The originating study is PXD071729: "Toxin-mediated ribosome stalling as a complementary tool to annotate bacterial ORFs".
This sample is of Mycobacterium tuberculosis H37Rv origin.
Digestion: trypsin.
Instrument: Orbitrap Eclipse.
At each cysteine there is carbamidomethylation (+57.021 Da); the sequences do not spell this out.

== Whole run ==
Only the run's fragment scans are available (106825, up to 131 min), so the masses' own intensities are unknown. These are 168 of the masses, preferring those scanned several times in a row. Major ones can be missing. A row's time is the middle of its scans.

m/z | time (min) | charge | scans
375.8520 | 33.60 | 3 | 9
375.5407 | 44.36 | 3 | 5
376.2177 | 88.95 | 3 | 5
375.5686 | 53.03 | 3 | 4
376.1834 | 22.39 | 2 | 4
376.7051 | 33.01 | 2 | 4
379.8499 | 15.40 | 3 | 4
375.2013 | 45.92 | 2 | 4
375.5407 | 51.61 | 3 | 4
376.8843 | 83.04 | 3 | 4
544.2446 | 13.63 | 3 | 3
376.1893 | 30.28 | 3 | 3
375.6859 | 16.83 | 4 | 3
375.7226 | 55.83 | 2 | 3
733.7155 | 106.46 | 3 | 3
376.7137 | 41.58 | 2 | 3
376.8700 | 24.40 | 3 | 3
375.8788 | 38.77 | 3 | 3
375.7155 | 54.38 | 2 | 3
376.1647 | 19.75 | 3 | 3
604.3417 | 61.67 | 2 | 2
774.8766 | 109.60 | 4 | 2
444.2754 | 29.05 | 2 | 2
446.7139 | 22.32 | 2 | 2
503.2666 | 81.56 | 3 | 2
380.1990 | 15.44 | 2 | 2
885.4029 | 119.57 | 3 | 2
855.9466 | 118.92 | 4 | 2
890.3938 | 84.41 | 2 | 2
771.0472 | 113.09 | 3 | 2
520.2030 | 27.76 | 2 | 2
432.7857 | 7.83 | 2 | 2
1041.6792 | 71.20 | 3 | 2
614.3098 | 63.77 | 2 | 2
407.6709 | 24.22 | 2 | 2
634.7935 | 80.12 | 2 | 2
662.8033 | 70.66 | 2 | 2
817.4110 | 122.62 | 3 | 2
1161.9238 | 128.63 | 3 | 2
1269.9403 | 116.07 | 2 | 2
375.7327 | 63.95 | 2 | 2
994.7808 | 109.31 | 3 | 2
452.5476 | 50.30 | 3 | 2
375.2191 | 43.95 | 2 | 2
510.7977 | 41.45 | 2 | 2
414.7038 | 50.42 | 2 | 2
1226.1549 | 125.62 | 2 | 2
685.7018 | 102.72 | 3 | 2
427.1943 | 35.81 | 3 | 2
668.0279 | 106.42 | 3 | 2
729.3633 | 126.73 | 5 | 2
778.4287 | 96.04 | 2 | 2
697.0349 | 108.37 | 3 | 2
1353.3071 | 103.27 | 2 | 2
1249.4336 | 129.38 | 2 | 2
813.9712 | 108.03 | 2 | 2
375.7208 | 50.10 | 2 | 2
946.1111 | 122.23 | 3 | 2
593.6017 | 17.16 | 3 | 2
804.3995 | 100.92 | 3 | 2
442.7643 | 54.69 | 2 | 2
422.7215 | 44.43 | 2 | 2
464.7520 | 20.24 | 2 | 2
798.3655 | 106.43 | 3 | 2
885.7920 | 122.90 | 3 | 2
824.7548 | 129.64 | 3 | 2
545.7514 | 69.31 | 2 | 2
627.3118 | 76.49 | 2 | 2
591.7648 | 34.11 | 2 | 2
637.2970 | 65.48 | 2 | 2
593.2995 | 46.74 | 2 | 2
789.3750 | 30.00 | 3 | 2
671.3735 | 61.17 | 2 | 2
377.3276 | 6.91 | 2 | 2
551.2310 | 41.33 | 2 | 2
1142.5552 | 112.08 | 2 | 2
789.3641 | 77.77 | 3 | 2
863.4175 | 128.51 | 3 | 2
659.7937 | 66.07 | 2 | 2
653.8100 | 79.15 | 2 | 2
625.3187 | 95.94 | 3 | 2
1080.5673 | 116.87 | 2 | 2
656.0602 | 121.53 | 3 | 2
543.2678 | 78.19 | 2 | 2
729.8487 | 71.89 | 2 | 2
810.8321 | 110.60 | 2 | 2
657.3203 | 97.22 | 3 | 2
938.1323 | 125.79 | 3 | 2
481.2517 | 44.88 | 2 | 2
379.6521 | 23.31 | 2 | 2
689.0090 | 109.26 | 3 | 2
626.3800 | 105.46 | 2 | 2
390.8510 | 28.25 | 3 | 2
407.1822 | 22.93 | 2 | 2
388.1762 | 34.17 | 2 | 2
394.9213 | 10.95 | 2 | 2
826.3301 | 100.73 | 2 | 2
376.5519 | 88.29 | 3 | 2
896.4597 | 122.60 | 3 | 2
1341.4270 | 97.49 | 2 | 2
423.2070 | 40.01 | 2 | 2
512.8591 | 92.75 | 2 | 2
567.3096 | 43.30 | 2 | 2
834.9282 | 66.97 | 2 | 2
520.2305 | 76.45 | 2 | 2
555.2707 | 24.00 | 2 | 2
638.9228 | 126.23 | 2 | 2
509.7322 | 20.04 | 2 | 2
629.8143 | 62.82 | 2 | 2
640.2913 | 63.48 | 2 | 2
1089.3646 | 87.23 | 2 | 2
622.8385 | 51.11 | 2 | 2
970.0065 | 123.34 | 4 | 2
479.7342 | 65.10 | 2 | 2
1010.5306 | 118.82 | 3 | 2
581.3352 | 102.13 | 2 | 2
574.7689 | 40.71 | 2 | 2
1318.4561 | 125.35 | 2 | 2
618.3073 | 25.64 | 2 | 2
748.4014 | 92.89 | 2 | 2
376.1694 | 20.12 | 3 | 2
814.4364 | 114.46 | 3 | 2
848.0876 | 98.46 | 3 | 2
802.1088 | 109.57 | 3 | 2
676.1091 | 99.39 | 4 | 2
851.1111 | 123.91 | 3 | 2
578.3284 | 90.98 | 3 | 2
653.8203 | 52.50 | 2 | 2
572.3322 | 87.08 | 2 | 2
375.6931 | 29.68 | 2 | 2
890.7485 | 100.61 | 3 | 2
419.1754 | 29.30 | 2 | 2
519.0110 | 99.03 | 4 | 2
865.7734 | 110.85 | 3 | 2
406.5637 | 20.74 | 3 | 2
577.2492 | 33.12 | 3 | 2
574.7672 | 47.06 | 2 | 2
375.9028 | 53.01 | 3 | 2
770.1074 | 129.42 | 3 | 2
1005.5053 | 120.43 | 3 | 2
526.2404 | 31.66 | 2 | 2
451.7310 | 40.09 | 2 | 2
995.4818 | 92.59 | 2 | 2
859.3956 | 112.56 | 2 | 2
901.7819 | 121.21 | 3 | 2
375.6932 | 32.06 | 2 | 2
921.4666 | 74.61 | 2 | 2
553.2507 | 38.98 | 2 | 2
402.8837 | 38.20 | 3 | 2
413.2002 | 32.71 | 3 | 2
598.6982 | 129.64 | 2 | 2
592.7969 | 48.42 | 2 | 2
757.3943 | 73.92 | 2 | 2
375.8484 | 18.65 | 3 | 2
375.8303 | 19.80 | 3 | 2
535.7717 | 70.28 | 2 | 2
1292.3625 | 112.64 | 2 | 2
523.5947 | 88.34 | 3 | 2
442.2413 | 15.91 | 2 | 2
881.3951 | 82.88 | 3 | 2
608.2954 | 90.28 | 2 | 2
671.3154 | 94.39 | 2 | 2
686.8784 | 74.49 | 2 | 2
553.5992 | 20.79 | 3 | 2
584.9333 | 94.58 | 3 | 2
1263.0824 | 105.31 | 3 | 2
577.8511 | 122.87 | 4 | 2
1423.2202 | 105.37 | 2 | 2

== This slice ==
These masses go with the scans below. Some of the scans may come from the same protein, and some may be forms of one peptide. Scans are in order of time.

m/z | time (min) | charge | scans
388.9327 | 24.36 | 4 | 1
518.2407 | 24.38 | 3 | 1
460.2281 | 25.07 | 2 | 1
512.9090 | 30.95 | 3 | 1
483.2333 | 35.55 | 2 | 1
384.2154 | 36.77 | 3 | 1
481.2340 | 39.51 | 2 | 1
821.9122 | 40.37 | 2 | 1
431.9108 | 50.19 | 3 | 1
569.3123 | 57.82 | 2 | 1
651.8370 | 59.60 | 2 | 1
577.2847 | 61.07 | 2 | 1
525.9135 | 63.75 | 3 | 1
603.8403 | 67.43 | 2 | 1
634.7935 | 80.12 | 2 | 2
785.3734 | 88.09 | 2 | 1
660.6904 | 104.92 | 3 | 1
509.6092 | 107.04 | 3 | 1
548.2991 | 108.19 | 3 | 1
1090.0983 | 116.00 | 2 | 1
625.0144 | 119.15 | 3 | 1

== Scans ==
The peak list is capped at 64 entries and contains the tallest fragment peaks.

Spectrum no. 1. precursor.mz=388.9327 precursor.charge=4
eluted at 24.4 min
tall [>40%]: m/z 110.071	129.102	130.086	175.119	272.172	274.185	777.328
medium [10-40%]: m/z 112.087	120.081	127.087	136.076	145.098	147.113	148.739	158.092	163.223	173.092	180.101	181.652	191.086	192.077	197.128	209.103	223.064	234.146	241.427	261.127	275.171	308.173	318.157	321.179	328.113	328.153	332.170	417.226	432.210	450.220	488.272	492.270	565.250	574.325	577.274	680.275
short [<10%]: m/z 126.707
Ion assignments:
- Imm-H, 110.071
- y1-18, 129.102
- y1-17, 130.086
- y1, 147.113
- b2-64, 197.128
- y2, 234.146
- b2, 261.127
- AVH internal, 308.173
- y3, 321.179
- PDD internal, 328.113
- b3, 332.170
- y4-18, 432.210
- y4, 450.220
- y5, 565.250
- y6, 680.275
- y7, 777.328
Top candidate: LM[+15.9949]AVHAHPDDESSK
Est. probability: 99%

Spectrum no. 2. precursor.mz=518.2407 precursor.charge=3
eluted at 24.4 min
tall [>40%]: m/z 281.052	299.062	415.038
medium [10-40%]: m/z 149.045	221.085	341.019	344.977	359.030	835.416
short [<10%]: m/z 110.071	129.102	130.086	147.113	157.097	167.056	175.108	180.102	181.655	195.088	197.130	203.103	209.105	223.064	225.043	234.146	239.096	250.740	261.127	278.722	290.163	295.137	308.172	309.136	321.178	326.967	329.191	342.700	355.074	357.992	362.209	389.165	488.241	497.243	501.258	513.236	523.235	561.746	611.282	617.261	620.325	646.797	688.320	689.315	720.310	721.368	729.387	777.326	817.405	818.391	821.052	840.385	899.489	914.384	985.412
Same neutral mass as scan 1, at another charge and at about the same time. The peaks in common include scan 1's b2, y1, y2, y3 and y7.
Ion assignments:
- Imm-H, 110.071
- y1-18, 129.102
- y1-17, 130.086
- y1, 147.113
- b2-64, 197.130
- y2, 234.146
- b2, 261.127
- y3, 321.178
- y7^2, 389.165
- y10^2, 561.746
- y11^2, 611.282
- y12^2, 646.797
- y13-64^2, 688.320
- y13^2, 720.310
- y7, 777.326
- y8, 914.384
- y9, 985.412
Top candidate: LM[+15.9949]AVHAHPDDESSK
Est. probability: 90%

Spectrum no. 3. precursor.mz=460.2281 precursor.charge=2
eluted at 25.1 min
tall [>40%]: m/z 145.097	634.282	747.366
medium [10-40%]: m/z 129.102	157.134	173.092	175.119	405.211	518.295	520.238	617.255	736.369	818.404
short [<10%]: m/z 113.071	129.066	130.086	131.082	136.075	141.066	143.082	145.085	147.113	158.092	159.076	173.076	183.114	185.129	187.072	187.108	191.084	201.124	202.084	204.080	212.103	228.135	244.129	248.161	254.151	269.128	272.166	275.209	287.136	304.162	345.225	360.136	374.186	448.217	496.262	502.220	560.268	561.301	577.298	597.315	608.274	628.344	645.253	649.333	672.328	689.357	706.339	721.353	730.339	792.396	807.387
Ion assignments:
- a2, 145.097
- AL-28 internal, 157.134
- y1-17, 158.092
- b2, 173.092
- y1, 175.119
- AL internal, 185.129
- LN internal, 228.135
- y2-17, 287.136
- y2, 304.162
- y6^2, 374.186
- y3, 405.211
- y4, 520.238
- y5-17, 617.255
- y5, 634.282
- y6-17, 730.339
- y6, 747.366
- y7, 818.404
Top candidate: TALNDTER
Est. probability: 99%

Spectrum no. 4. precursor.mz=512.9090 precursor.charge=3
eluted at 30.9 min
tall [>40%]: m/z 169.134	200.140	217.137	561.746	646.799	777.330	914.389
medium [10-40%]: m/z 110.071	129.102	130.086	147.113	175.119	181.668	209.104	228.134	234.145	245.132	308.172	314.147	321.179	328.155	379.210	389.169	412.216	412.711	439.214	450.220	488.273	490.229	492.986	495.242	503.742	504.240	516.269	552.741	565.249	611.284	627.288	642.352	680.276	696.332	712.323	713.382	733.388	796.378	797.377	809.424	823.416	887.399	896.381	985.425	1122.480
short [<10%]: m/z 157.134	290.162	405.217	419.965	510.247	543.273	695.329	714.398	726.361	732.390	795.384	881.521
Relative to scan 2, the neutral mass is about 16.00 Da lighter. Shared peaks include scan 2's y3, y7, y7^2, y8, y9, y10^2, y11^2 and y12^2. Moved by the same mass, divided by the ion's charge: scan 2's b2 to 245.132, y13^2 to 712.323.
Ion assignments:
- Imm-H, 110.071
- y1-18, 129.102
- y1-17, 130.086
- y1, 147.113
- HA internal, 209.104
- a2, 217.137
- y2, 234.145
- b2, 245.132
- AVH internal, 308.172
- y3, 321.179
- AVHA internal, 379.210
- y7^2, 389.169
- MAVH internal, 439.214
- y4, 450.220
- y10-18^2, 552.741
- y10^2, 561.746
- y5, 565.249
- y11^2, 611.284
- y12^2, 646.799
- y6, 680.276
- y13^2, 712.323
- y7, 777.330
- y8-18, 896.381
- y8, 914.389
- y9, 985.425
- y10, 1122.480
Top candidate: LMAVHAHPDDESSK
Est. probability: 99%

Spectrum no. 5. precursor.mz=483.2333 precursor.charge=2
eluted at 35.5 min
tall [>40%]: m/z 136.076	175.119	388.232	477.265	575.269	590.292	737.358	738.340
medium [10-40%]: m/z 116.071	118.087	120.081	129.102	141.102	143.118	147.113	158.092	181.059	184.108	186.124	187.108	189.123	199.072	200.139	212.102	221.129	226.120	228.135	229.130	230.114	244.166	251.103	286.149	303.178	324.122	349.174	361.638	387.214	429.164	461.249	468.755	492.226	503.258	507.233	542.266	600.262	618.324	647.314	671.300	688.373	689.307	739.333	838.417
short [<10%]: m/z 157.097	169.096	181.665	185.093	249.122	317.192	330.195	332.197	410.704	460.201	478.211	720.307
Ion assignments:
- y1-18, 129.102
- Imm-Y, 136.076
- y1, 147.113
- a3, 200.139
- b3, 228.135
- y3, 349.174
- PESD internal, 429.164
- y4-18, 460.201
- y4, 478.211
- y5, 575.269
- y6, 738.340
Top candidate: GGIYPESDK
Est. probability: 99%
Probable second peptide in the scan: GATFSDAAAR (2+), giving y1 175.119, b3 230.114, y3 317.192, y4 388.232, y5 503.258, y6 590.292, y7 737.358

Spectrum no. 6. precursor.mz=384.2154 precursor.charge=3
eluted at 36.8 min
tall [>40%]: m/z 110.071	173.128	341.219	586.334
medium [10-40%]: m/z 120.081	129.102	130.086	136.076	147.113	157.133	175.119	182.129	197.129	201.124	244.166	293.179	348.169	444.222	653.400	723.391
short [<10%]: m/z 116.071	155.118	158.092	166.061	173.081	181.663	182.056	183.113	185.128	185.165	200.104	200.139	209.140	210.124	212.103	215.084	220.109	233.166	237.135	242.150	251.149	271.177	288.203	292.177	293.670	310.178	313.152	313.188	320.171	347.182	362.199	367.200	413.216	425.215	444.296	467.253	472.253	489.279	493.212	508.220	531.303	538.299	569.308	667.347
Ion assignments:
- Imm-H, 110.071
- y1-17, 158.092
- a2, 173.128
- y1, 175.119
- b2-18, 183.113
- b2, 201.124
- VH-28 internal, 209.140
- PN internal, 212.103
- VH internal, 237.135
- LQ internal, 242.150
- y5^2, 293.670
- PNT internal, 313.152
- LQV internal, 341.219
- y6^2, 362.199
- y8-17^2, 467.253
- y4-17, 472.253
- y4, 489.279
- y5-17, 569.308
- y5, 586.334
- y6, 723.391
Top candidate: SLQVHPNTVR
Est. probability: 99%

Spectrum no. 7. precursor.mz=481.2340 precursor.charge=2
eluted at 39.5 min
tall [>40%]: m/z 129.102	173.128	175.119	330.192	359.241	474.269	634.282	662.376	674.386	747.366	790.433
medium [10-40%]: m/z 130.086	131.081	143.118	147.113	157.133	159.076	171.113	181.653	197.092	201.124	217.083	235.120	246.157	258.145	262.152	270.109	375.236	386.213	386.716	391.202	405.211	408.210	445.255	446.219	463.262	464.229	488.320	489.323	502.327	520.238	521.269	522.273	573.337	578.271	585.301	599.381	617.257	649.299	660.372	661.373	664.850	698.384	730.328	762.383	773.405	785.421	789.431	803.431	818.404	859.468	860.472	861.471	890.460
Against scan 3, the neutral mass is about 42.01 Da heavier. Shared peaks include scan 3's y1, y3, y4, y5, y6 and y7.
Ion assignments:
- y1, 175.119
- b2-18, 197.092
- y3, 405.211
- y4, 520.238
- y5-17, 617.257
- y5, 634.282
- y6, 747.366
- y7, 818.404
Top candidate: [+42.0106]-TALNDTER
Est. probability: 99%
Probable second peptide in the scan: ASETVDIAR (2+), giving b2 159.076, y2 246.157, y3 359.241, y4 474.269, y5 573.337, y6 674.386, y7 803.431, y8 890.460

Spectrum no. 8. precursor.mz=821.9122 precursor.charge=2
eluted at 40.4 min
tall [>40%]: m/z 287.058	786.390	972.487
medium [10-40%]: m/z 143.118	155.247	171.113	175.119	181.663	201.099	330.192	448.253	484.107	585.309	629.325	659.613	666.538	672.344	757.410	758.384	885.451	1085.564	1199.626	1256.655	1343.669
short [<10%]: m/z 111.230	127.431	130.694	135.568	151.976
Ion assignments:
- a2, 143.118
- b2, 171.113
- y1, 175.119
- y4, 448.253
- y5, 585.309
- y6, 672.344
- y7, 786.390
- y8, 885.451
- y9, 972.487
- y10, 1085.564
- y11, 1199.626
- y12, 1256.655
- y13, 1343.669
Top candidate: AVESGNLSVNSHSSVR
Est. probability: 99%

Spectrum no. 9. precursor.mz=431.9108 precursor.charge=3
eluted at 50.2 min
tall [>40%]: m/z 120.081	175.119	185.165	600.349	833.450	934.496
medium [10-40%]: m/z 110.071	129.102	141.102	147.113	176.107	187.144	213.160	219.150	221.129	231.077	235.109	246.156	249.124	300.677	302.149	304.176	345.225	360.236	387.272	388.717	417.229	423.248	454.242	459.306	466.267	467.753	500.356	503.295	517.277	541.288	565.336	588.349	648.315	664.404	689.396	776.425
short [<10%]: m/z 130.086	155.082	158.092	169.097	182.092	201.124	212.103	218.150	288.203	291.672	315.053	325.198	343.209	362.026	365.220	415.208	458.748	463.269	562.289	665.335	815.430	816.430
Ion assignments:
- Imm-F, 120.081
- y1-17, 158.092
- y1, 175.119
- a2, 185.165
- b2, 213.160
- FT-28 internal, 221.129
- FT internal, 249.124
- y3-17, 343.209
- y3, 360.236
- y7^2, 388.717
- y8^2, 417.229
- y9-18^2, 458.748
- y4, 459.306
- y9^2, 467.753
- y10^2, 541.288
- y5, 588.349
- y6, 689.396
- y7, 776.425
- y8-17, 816.430
- y8, 833.450
- b9, 934.496
Top candidate: IVFTGSTEVGKR
Est. probability: 99%
Probable second peptide in the scan: RPAEPNQIVLR (3+), giving y2 288.203, b3 325.198, y3 387.272, b4 454.242, y4 500.356, b6 665.335

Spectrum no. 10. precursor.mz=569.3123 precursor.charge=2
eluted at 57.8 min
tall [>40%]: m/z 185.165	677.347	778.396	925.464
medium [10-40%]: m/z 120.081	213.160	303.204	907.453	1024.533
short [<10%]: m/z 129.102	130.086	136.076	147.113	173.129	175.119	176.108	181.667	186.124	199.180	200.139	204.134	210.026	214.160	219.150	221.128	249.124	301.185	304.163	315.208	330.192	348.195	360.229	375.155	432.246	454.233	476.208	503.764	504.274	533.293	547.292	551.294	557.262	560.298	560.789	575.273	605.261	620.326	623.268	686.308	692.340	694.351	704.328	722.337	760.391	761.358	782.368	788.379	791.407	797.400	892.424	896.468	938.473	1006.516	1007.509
Relative to scan 9, this peptide measures about 156.10 Da lighter. Recurring here: scan 9's b2. Moved by the same mass: that scan's y3 to 204.134 (y2 here), y4 to 303.204 (y3 here), y5 to 432.246 (y4 here), y6 to 533.293 (y5 here), y7 to 620.326 (y6 here).
Ion assignments:
- Imm-F, 120.081
- y1-18, 129.102
- y1-17, 130.086
- y1, 147.113
- a2, 185.165
- y2-18, 186.124
- y2, 204.134
- b2, 213.160
- FT-28 internal, 221.128
- FT internal, 249.124
- y3, 303.204
- VFT internal, 348.195
- b3, 360.229
- y4, 432.246
- y9-18^2, 454.233
- y10-18^2, 503.764
- y5, 533.293
- y6, 620.326
- y7, 677.347
- y8-18, 760.391
- y8, 778.396
- y9-18, 907.453
- y9, 925.464
- y10-18, 1006.516
- y10-17, 1007.509
- y10, 1024.533
Top candidate: IVFTGSTEVGK
Est. probability: 99%

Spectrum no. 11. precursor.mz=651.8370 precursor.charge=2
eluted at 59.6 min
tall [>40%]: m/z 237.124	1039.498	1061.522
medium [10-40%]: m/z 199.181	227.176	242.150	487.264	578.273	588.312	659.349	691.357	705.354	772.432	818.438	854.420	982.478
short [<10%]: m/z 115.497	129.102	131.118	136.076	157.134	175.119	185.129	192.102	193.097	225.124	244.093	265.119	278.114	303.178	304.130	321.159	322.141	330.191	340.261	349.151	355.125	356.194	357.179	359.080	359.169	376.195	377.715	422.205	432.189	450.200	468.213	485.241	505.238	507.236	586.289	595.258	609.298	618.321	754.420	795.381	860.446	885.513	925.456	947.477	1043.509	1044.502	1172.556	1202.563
Ion assignments:
- y1, 175.119
- b2-17, 225.124
- b2, 242.150
- DAG internal, 244.093
- y3, 303.178
- b3, 356.194
- NEL internal, 357.179
- b4-17, 468.213
- b4, 485.241
- y5, 505.238
- y11-18^2, 586.289
- y6, 618.321
- y7, 705.354
- y8, 818.438
- y9, 947.477
- b9-18, 982.478
- y10-18, 1043.509
- y10-17, 1044.502
- y10, 1061.522
- y11-17, 1172.556
Top candidate: IQNELSLSDAGR
Est. probability: 99%
Probable second peptide in the scan: TYGGAYIAMNSR (2+), giving b2 265.119, b3 322.141, y3 376.195, b5 450.200, y4 507.236, y5 578.273, y6 691.357, y7 854.420, y8 925.456, y10 1039.498, y11 1202.563

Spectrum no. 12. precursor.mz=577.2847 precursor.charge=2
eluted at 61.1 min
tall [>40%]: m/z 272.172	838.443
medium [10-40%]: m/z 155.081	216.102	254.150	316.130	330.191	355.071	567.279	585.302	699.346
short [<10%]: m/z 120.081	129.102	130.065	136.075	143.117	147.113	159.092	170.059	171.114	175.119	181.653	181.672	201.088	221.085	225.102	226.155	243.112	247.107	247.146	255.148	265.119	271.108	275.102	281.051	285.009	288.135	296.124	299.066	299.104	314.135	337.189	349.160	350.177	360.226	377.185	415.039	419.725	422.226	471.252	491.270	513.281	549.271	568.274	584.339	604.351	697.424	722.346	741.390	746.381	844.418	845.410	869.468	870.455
Ion assignments:
- PG internal, 155.081
- Imm-W, 159.092
- y1, 175.119
- PGV internal, 254.150
- y2-17, 255.148
- y2, 272.172
- a2, 288.135
- PTD-18 internal, 296.124
- PTD internal, 314.135
- b2, 316.130
- y8^2, 419.725
- PGVPTD internal, 567.279
- y5, 585.302
- y7, 741.390
- y8, 838.443
Top candidate: WEPGVPTDPR
Est. probability: 65%

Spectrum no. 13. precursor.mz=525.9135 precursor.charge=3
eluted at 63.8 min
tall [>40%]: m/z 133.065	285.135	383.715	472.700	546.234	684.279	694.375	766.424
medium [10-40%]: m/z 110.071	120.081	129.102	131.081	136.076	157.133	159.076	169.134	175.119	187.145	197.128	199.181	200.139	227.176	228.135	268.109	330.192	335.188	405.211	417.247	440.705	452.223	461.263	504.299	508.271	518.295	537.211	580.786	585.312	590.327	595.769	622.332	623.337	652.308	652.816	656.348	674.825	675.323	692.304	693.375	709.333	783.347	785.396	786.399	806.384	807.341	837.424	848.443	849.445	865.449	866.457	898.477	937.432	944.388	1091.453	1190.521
Ion assignments:
- Imm-H, 110.071
- Imm-F, 120.081
- a2, 131.081
- b2, 159.076
- y1, 175.119
- y3, 417.247
- y7^2, 472.700
- y8^2, 546.234
- y9^2, 595.769
- y10^2, 652.308
- y5, 692.304
- y11^2, 709.333
- y6, 807.341
- y7, 944.388
- y8, 1091.453
- y9, 1190.521
Top candidate: SANIVFHDCDLER
Est. probability: 99%
Probable second peptide in the scan: ILSTGGM[+15.9949]LEAAHTTR (3+), giving b2 227.176, y5 585.312, y6 656.348, y7 785.396, y8 898.477

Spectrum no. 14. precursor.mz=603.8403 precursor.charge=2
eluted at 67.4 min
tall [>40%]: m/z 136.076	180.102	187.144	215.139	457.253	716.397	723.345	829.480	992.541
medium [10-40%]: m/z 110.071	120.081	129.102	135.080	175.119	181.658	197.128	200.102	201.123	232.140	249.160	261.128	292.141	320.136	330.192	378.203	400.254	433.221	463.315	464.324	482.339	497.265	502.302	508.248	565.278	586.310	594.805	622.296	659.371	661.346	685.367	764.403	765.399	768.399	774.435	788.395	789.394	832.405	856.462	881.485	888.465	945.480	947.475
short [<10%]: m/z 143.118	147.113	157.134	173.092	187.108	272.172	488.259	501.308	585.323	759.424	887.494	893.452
Ion assignments:
- y1-18, 129.102
- Imm-Y, 136.076
- y1, 147.113
- a2, 187.144
- b2-18, 197.128
- b2, 215.139
- y7^2, 330.192
- b3, 378.203
- y4, 400.254
- y10-17^2, 488.259
- y5, 501.308
- y6-17, 585.323
- y7, 659.371
- y8, 716.397
- y9, 829.480
- y10, 992.541
Top candidate: TLYLGGTTGPVK
Est. probability: 99%

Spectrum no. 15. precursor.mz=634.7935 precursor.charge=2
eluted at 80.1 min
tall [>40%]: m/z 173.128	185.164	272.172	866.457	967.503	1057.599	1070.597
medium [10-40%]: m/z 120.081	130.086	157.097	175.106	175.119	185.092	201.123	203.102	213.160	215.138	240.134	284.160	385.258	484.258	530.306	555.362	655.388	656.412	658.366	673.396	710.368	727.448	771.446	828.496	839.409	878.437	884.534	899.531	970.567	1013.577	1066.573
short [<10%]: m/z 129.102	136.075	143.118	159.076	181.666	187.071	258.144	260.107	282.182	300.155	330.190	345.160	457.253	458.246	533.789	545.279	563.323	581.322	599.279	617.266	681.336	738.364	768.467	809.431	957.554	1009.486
Ion assignments:
- Imm-F, 120.081
- y1, 175.119
- b2, 260.107
- y7, 878.437
- y8, 1009.486
Top candidate: MQMLQDEFAR
Est. probability: 90%

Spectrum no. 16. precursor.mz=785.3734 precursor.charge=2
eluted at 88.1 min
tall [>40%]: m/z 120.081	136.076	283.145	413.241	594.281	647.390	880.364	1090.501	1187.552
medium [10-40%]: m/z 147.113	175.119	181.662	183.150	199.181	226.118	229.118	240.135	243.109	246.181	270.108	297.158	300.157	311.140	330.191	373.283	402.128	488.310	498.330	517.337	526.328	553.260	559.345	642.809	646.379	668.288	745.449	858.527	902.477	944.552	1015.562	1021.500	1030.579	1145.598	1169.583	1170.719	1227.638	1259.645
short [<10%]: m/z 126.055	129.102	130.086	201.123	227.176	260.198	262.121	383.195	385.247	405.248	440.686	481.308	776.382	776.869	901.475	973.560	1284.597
Ion assignments:
- Imm-F, 120.081
- y1, 175.119
- b4, 383.195
- LPPP internal, 405.248
- y7^2, 440.686
- y4, 553.260
- y10^2, 594.281
- y11^2, 642.809
- y5, 668.288
- precursor-17^2, 776.869
- y7, 880.364
- b9, 902.477
- y9, 1090.501
- y10, 1187.552
- y11, 1284.597
Top candidate: GDLPPPLPDDCFAR
Est. probability: 99%
Probable second peptide in the scan: YFNDGDIVEGTIVK (2+), giving y1 147.113, y2 246.181, b2 311.140, y5 517.337, y6 646.379, y7 745.449, y8 858.527, y9 973.560, y10 1030.579, y12 1259.645

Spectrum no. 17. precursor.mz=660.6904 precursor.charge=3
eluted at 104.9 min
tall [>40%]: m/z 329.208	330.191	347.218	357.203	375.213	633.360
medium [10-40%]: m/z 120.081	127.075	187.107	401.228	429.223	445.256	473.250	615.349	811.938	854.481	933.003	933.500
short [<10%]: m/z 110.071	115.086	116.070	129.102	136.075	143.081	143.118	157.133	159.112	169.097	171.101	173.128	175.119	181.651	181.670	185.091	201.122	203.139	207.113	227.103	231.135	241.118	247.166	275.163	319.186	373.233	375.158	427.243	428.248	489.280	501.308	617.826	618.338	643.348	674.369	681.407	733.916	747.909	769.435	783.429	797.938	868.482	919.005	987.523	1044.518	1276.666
Ion assignments:
- y1, 116.070
- Imm-F, 120.081
- y2-18, 227.103
- b11^2, 617.826
- b12^2, 674.369
- b6, 681.407
- b13^2, 747.909
- b14^2, 783.429
- b15^2, 811.938
- b16^2, 868.482
- b17^2, 933.003
- b17^2 M+1, 933.500
Top candidate: SRIPARPPETELFAGIEP
Est. probability: 90%

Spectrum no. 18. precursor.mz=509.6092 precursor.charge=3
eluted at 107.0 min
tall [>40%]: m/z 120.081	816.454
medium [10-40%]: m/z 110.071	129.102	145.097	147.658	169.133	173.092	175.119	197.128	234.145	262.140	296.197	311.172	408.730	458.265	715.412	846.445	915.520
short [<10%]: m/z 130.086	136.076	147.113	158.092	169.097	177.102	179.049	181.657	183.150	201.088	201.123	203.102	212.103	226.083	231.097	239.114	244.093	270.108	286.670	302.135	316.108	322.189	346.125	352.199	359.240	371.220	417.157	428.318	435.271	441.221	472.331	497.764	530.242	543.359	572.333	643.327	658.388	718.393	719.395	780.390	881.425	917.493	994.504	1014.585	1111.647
Ion assignments:
- Imm-H, 110.071
- Imm-F, 120.081
- a2, 145.097
- y1-17, 158.092
- PV-28 internal, 169.133
- b2, 173.092
- y1, 175.119
- PV internal, 197.128
- AE internal, 201.088
- NP internal, 212.103
- EN-18 internal, 226.083
- EN internal, 244.093
- y4^2, 286.670
- PVV internal, 296.197
- b3, 302.135
- NPV internal, 311.172
- y2, 322.189
- y6^2, 408.730
- y3, 435.271
- y7^2, 458.265
- y4, 572.333
- y5, 719.395
- y6, 816.454
- y7, 915.520
- y8, 1014.585
- y9, 1111.647
Top candidate: TAENPVVPFHLFR
Est. probability: 99%
Probable second peptide in the scan: FGTEVLTHLLTHC (3+), giving y1 179.049, y2 316.108, y3 417.157, y4 530.242, y5 643.327, y6 780.390

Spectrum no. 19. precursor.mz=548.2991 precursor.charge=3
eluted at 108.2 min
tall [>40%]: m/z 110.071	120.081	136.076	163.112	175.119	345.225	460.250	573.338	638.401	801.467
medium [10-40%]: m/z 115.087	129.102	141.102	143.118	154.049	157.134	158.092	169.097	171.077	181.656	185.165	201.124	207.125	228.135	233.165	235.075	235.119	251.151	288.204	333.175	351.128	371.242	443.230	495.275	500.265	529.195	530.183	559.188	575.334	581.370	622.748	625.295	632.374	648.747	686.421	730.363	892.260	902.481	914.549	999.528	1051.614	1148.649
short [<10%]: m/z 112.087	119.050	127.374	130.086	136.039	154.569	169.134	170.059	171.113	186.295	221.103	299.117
Ion assignments:
- Imm-H, 110.071
- Imm-R-17, 112.087
- Imm-F, 120.081
- Imm-Y, 136.076
- y1-17, 158.092
- b2-64, 171.077
- y1, 175.119
- b2, 235.075
- y3, 371.242
- LFPH internal, 495.275
- y5, 581.370
- y6, 638.401
- y7, 801.467
- y8, 914.549
- y9, 1051.614
- y10, 1148.649
Top candidate: SM[+15.9949]LFPHLYGPLPVR
Est. probability: 99%

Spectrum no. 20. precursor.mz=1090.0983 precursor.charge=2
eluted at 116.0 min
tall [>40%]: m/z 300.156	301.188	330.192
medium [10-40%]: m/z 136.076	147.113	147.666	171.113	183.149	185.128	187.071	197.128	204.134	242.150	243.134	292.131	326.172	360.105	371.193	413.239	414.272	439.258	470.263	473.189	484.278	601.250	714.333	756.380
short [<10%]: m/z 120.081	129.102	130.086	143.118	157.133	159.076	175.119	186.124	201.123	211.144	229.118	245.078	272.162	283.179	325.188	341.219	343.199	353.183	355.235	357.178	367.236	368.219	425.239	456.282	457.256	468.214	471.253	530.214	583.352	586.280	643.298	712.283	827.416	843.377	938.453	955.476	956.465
Ion assignments:
- y1-18, 129.102
- y1-17, 130.086
- a2, 143.118
- y1, 147.113
- b2, 171.113
- y2-18, 186.124
- y2, 204.134
- AGL internal, 242.150
- a3, 272.162
- y3-18, 283.179
- b3, 300.156
- y3, 301.188
- LQV internal, 341.219
- LLQ internal, 355.235
- VEAG internal, 357.178
- DED internal, 360.105
- VLPG internal, 367.236
- GELA internal, 371.193
- b4, 413.239
- y4, 414.272
- a5, 456.282
- DLLQ internal, 470.263
- LDED internal, 473.189
- b5, 484.278
- b6, 583.352
Top candidate: LGELAVEAGLDEDLLQVLPGK
Est. probability: 90%

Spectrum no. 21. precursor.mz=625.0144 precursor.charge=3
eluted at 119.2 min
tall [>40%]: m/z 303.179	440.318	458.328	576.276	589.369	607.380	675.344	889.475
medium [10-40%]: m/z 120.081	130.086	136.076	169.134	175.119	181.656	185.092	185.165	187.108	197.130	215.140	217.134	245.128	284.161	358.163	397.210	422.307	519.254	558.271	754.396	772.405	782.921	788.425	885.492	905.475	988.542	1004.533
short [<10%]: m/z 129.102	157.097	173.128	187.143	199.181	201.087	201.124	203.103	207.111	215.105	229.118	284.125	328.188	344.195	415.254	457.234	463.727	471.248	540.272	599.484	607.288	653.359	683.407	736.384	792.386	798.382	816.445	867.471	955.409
Ion assignments:
- y1, 175.119
- b2-18, 185.092
- b2, 203.103
- b3-18, 284.161
- y2, 303.179
- LDE internal, 358.163
- b4, 415.254
- LLDE internal, 471.248
- y4, 519.254
- y5-18, 558.271
- y5, 576.276
- y6, 675.344
- b7-18, 754.396
- b7, 772.405
- y7, 788.425
- b8, 885.492
- y8, 889.475
- y9, 988.542
Top candidate: TTVLLDEIVTLVGTDQR
Est. probability: 99%

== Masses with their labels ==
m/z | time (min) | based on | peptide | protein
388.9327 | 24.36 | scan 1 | LM[+15.9949]AVHAHPDDESSK | mca
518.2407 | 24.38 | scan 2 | LM[+15.9949]AVHAHPDDESSK | mca
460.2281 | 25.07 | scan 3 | TALNDTER | efpA
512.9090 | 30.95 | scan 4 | LMAVHAHPDDESSK | mca
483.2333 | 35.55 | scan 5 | GGIYPESDK | Glutathione S-transferase domain-containing protein (O07206)
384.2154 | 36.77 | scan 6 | SLQVHPNTVR | Conserved protein (O50442)
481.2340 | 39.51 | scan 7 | [+42.0106]-TALNDTER | efpA
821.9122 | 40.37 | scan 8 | AVESGNLSVNSHSSVR | aldC
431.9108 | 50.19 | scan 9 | IVFTGSTEVGKR | aldC
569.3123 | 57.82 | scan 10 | IVFTGSTEVGK | aldC
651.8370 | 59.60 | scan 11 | IQNELSLSDAGR | efpA
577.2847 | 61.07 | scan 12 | WEPGVPTDPR (uncertain) | Glutathione S-transferase domain-containing protein (O07206), if the peptide is right
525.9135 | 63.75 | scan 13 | SANIVFHDCDLER | aldC
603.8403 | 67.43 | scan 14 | TLYLGGTTGPVK | efpA
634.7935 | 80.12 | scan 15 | MQMLQDEFAR | mca
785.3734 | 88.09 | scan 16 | GDLPPPLPDDCFAR | mca
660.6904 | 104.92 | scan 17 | SRIPARPPETELFAGIEP | mca
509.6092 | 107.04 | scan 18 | TAENPVVPFHLFR | efpA
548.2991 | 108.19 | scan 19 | SM[+15.9949]LFPHLYGPLPVR | Glutathione S-transferase domain-containing protein (O07206)
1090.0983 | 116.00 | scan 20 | LGELAVEAGLDEDLLQVLPGK | aldC
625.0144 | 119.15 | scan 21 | TTVLLDEIVTLVGTDQR | Conserved protein (O50442)

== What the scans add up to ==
- Scans 1, 2, 4, 15, 16 and 17: 4 peptides of Mycothiol S-conjugate amidase (mca, P9WJN1). These scans cover residues 6-19, 93-106, 185-194 and 271-288 of its 288 residues.
- Scans 3, 7, 11, 14 and 18: 4 peptides of Uncharacterized MFS-type transporter EfpA (efpA, P9WJY5). These scans cover residues 2-9, 79-90, 290-302 and 462-473 of its 530 residues.
- Scans 5 and 19: 2 peptides of Glutathione S-transferase domain-containing protein (Rv2705c, O07206). These scans cover residues 26-34 and 86-99 of its 129 residues. Scan 12 may belong here too.
- Scans 6 and 21: 2 peptides of Conserved protein (Rv1186c, O50442). These scans cover residues 443-459 and 495-504 of its 538 residues.
- Scans 8, 9, 10, 13 and 20: 5 peptides of Putative succinate-semialdehyde dehydrogenase [NADP(+)] 2 (aldC, O33340). These scans cover residues 166-186, 203-214, 234-246 and 401-416 of its 455 residues.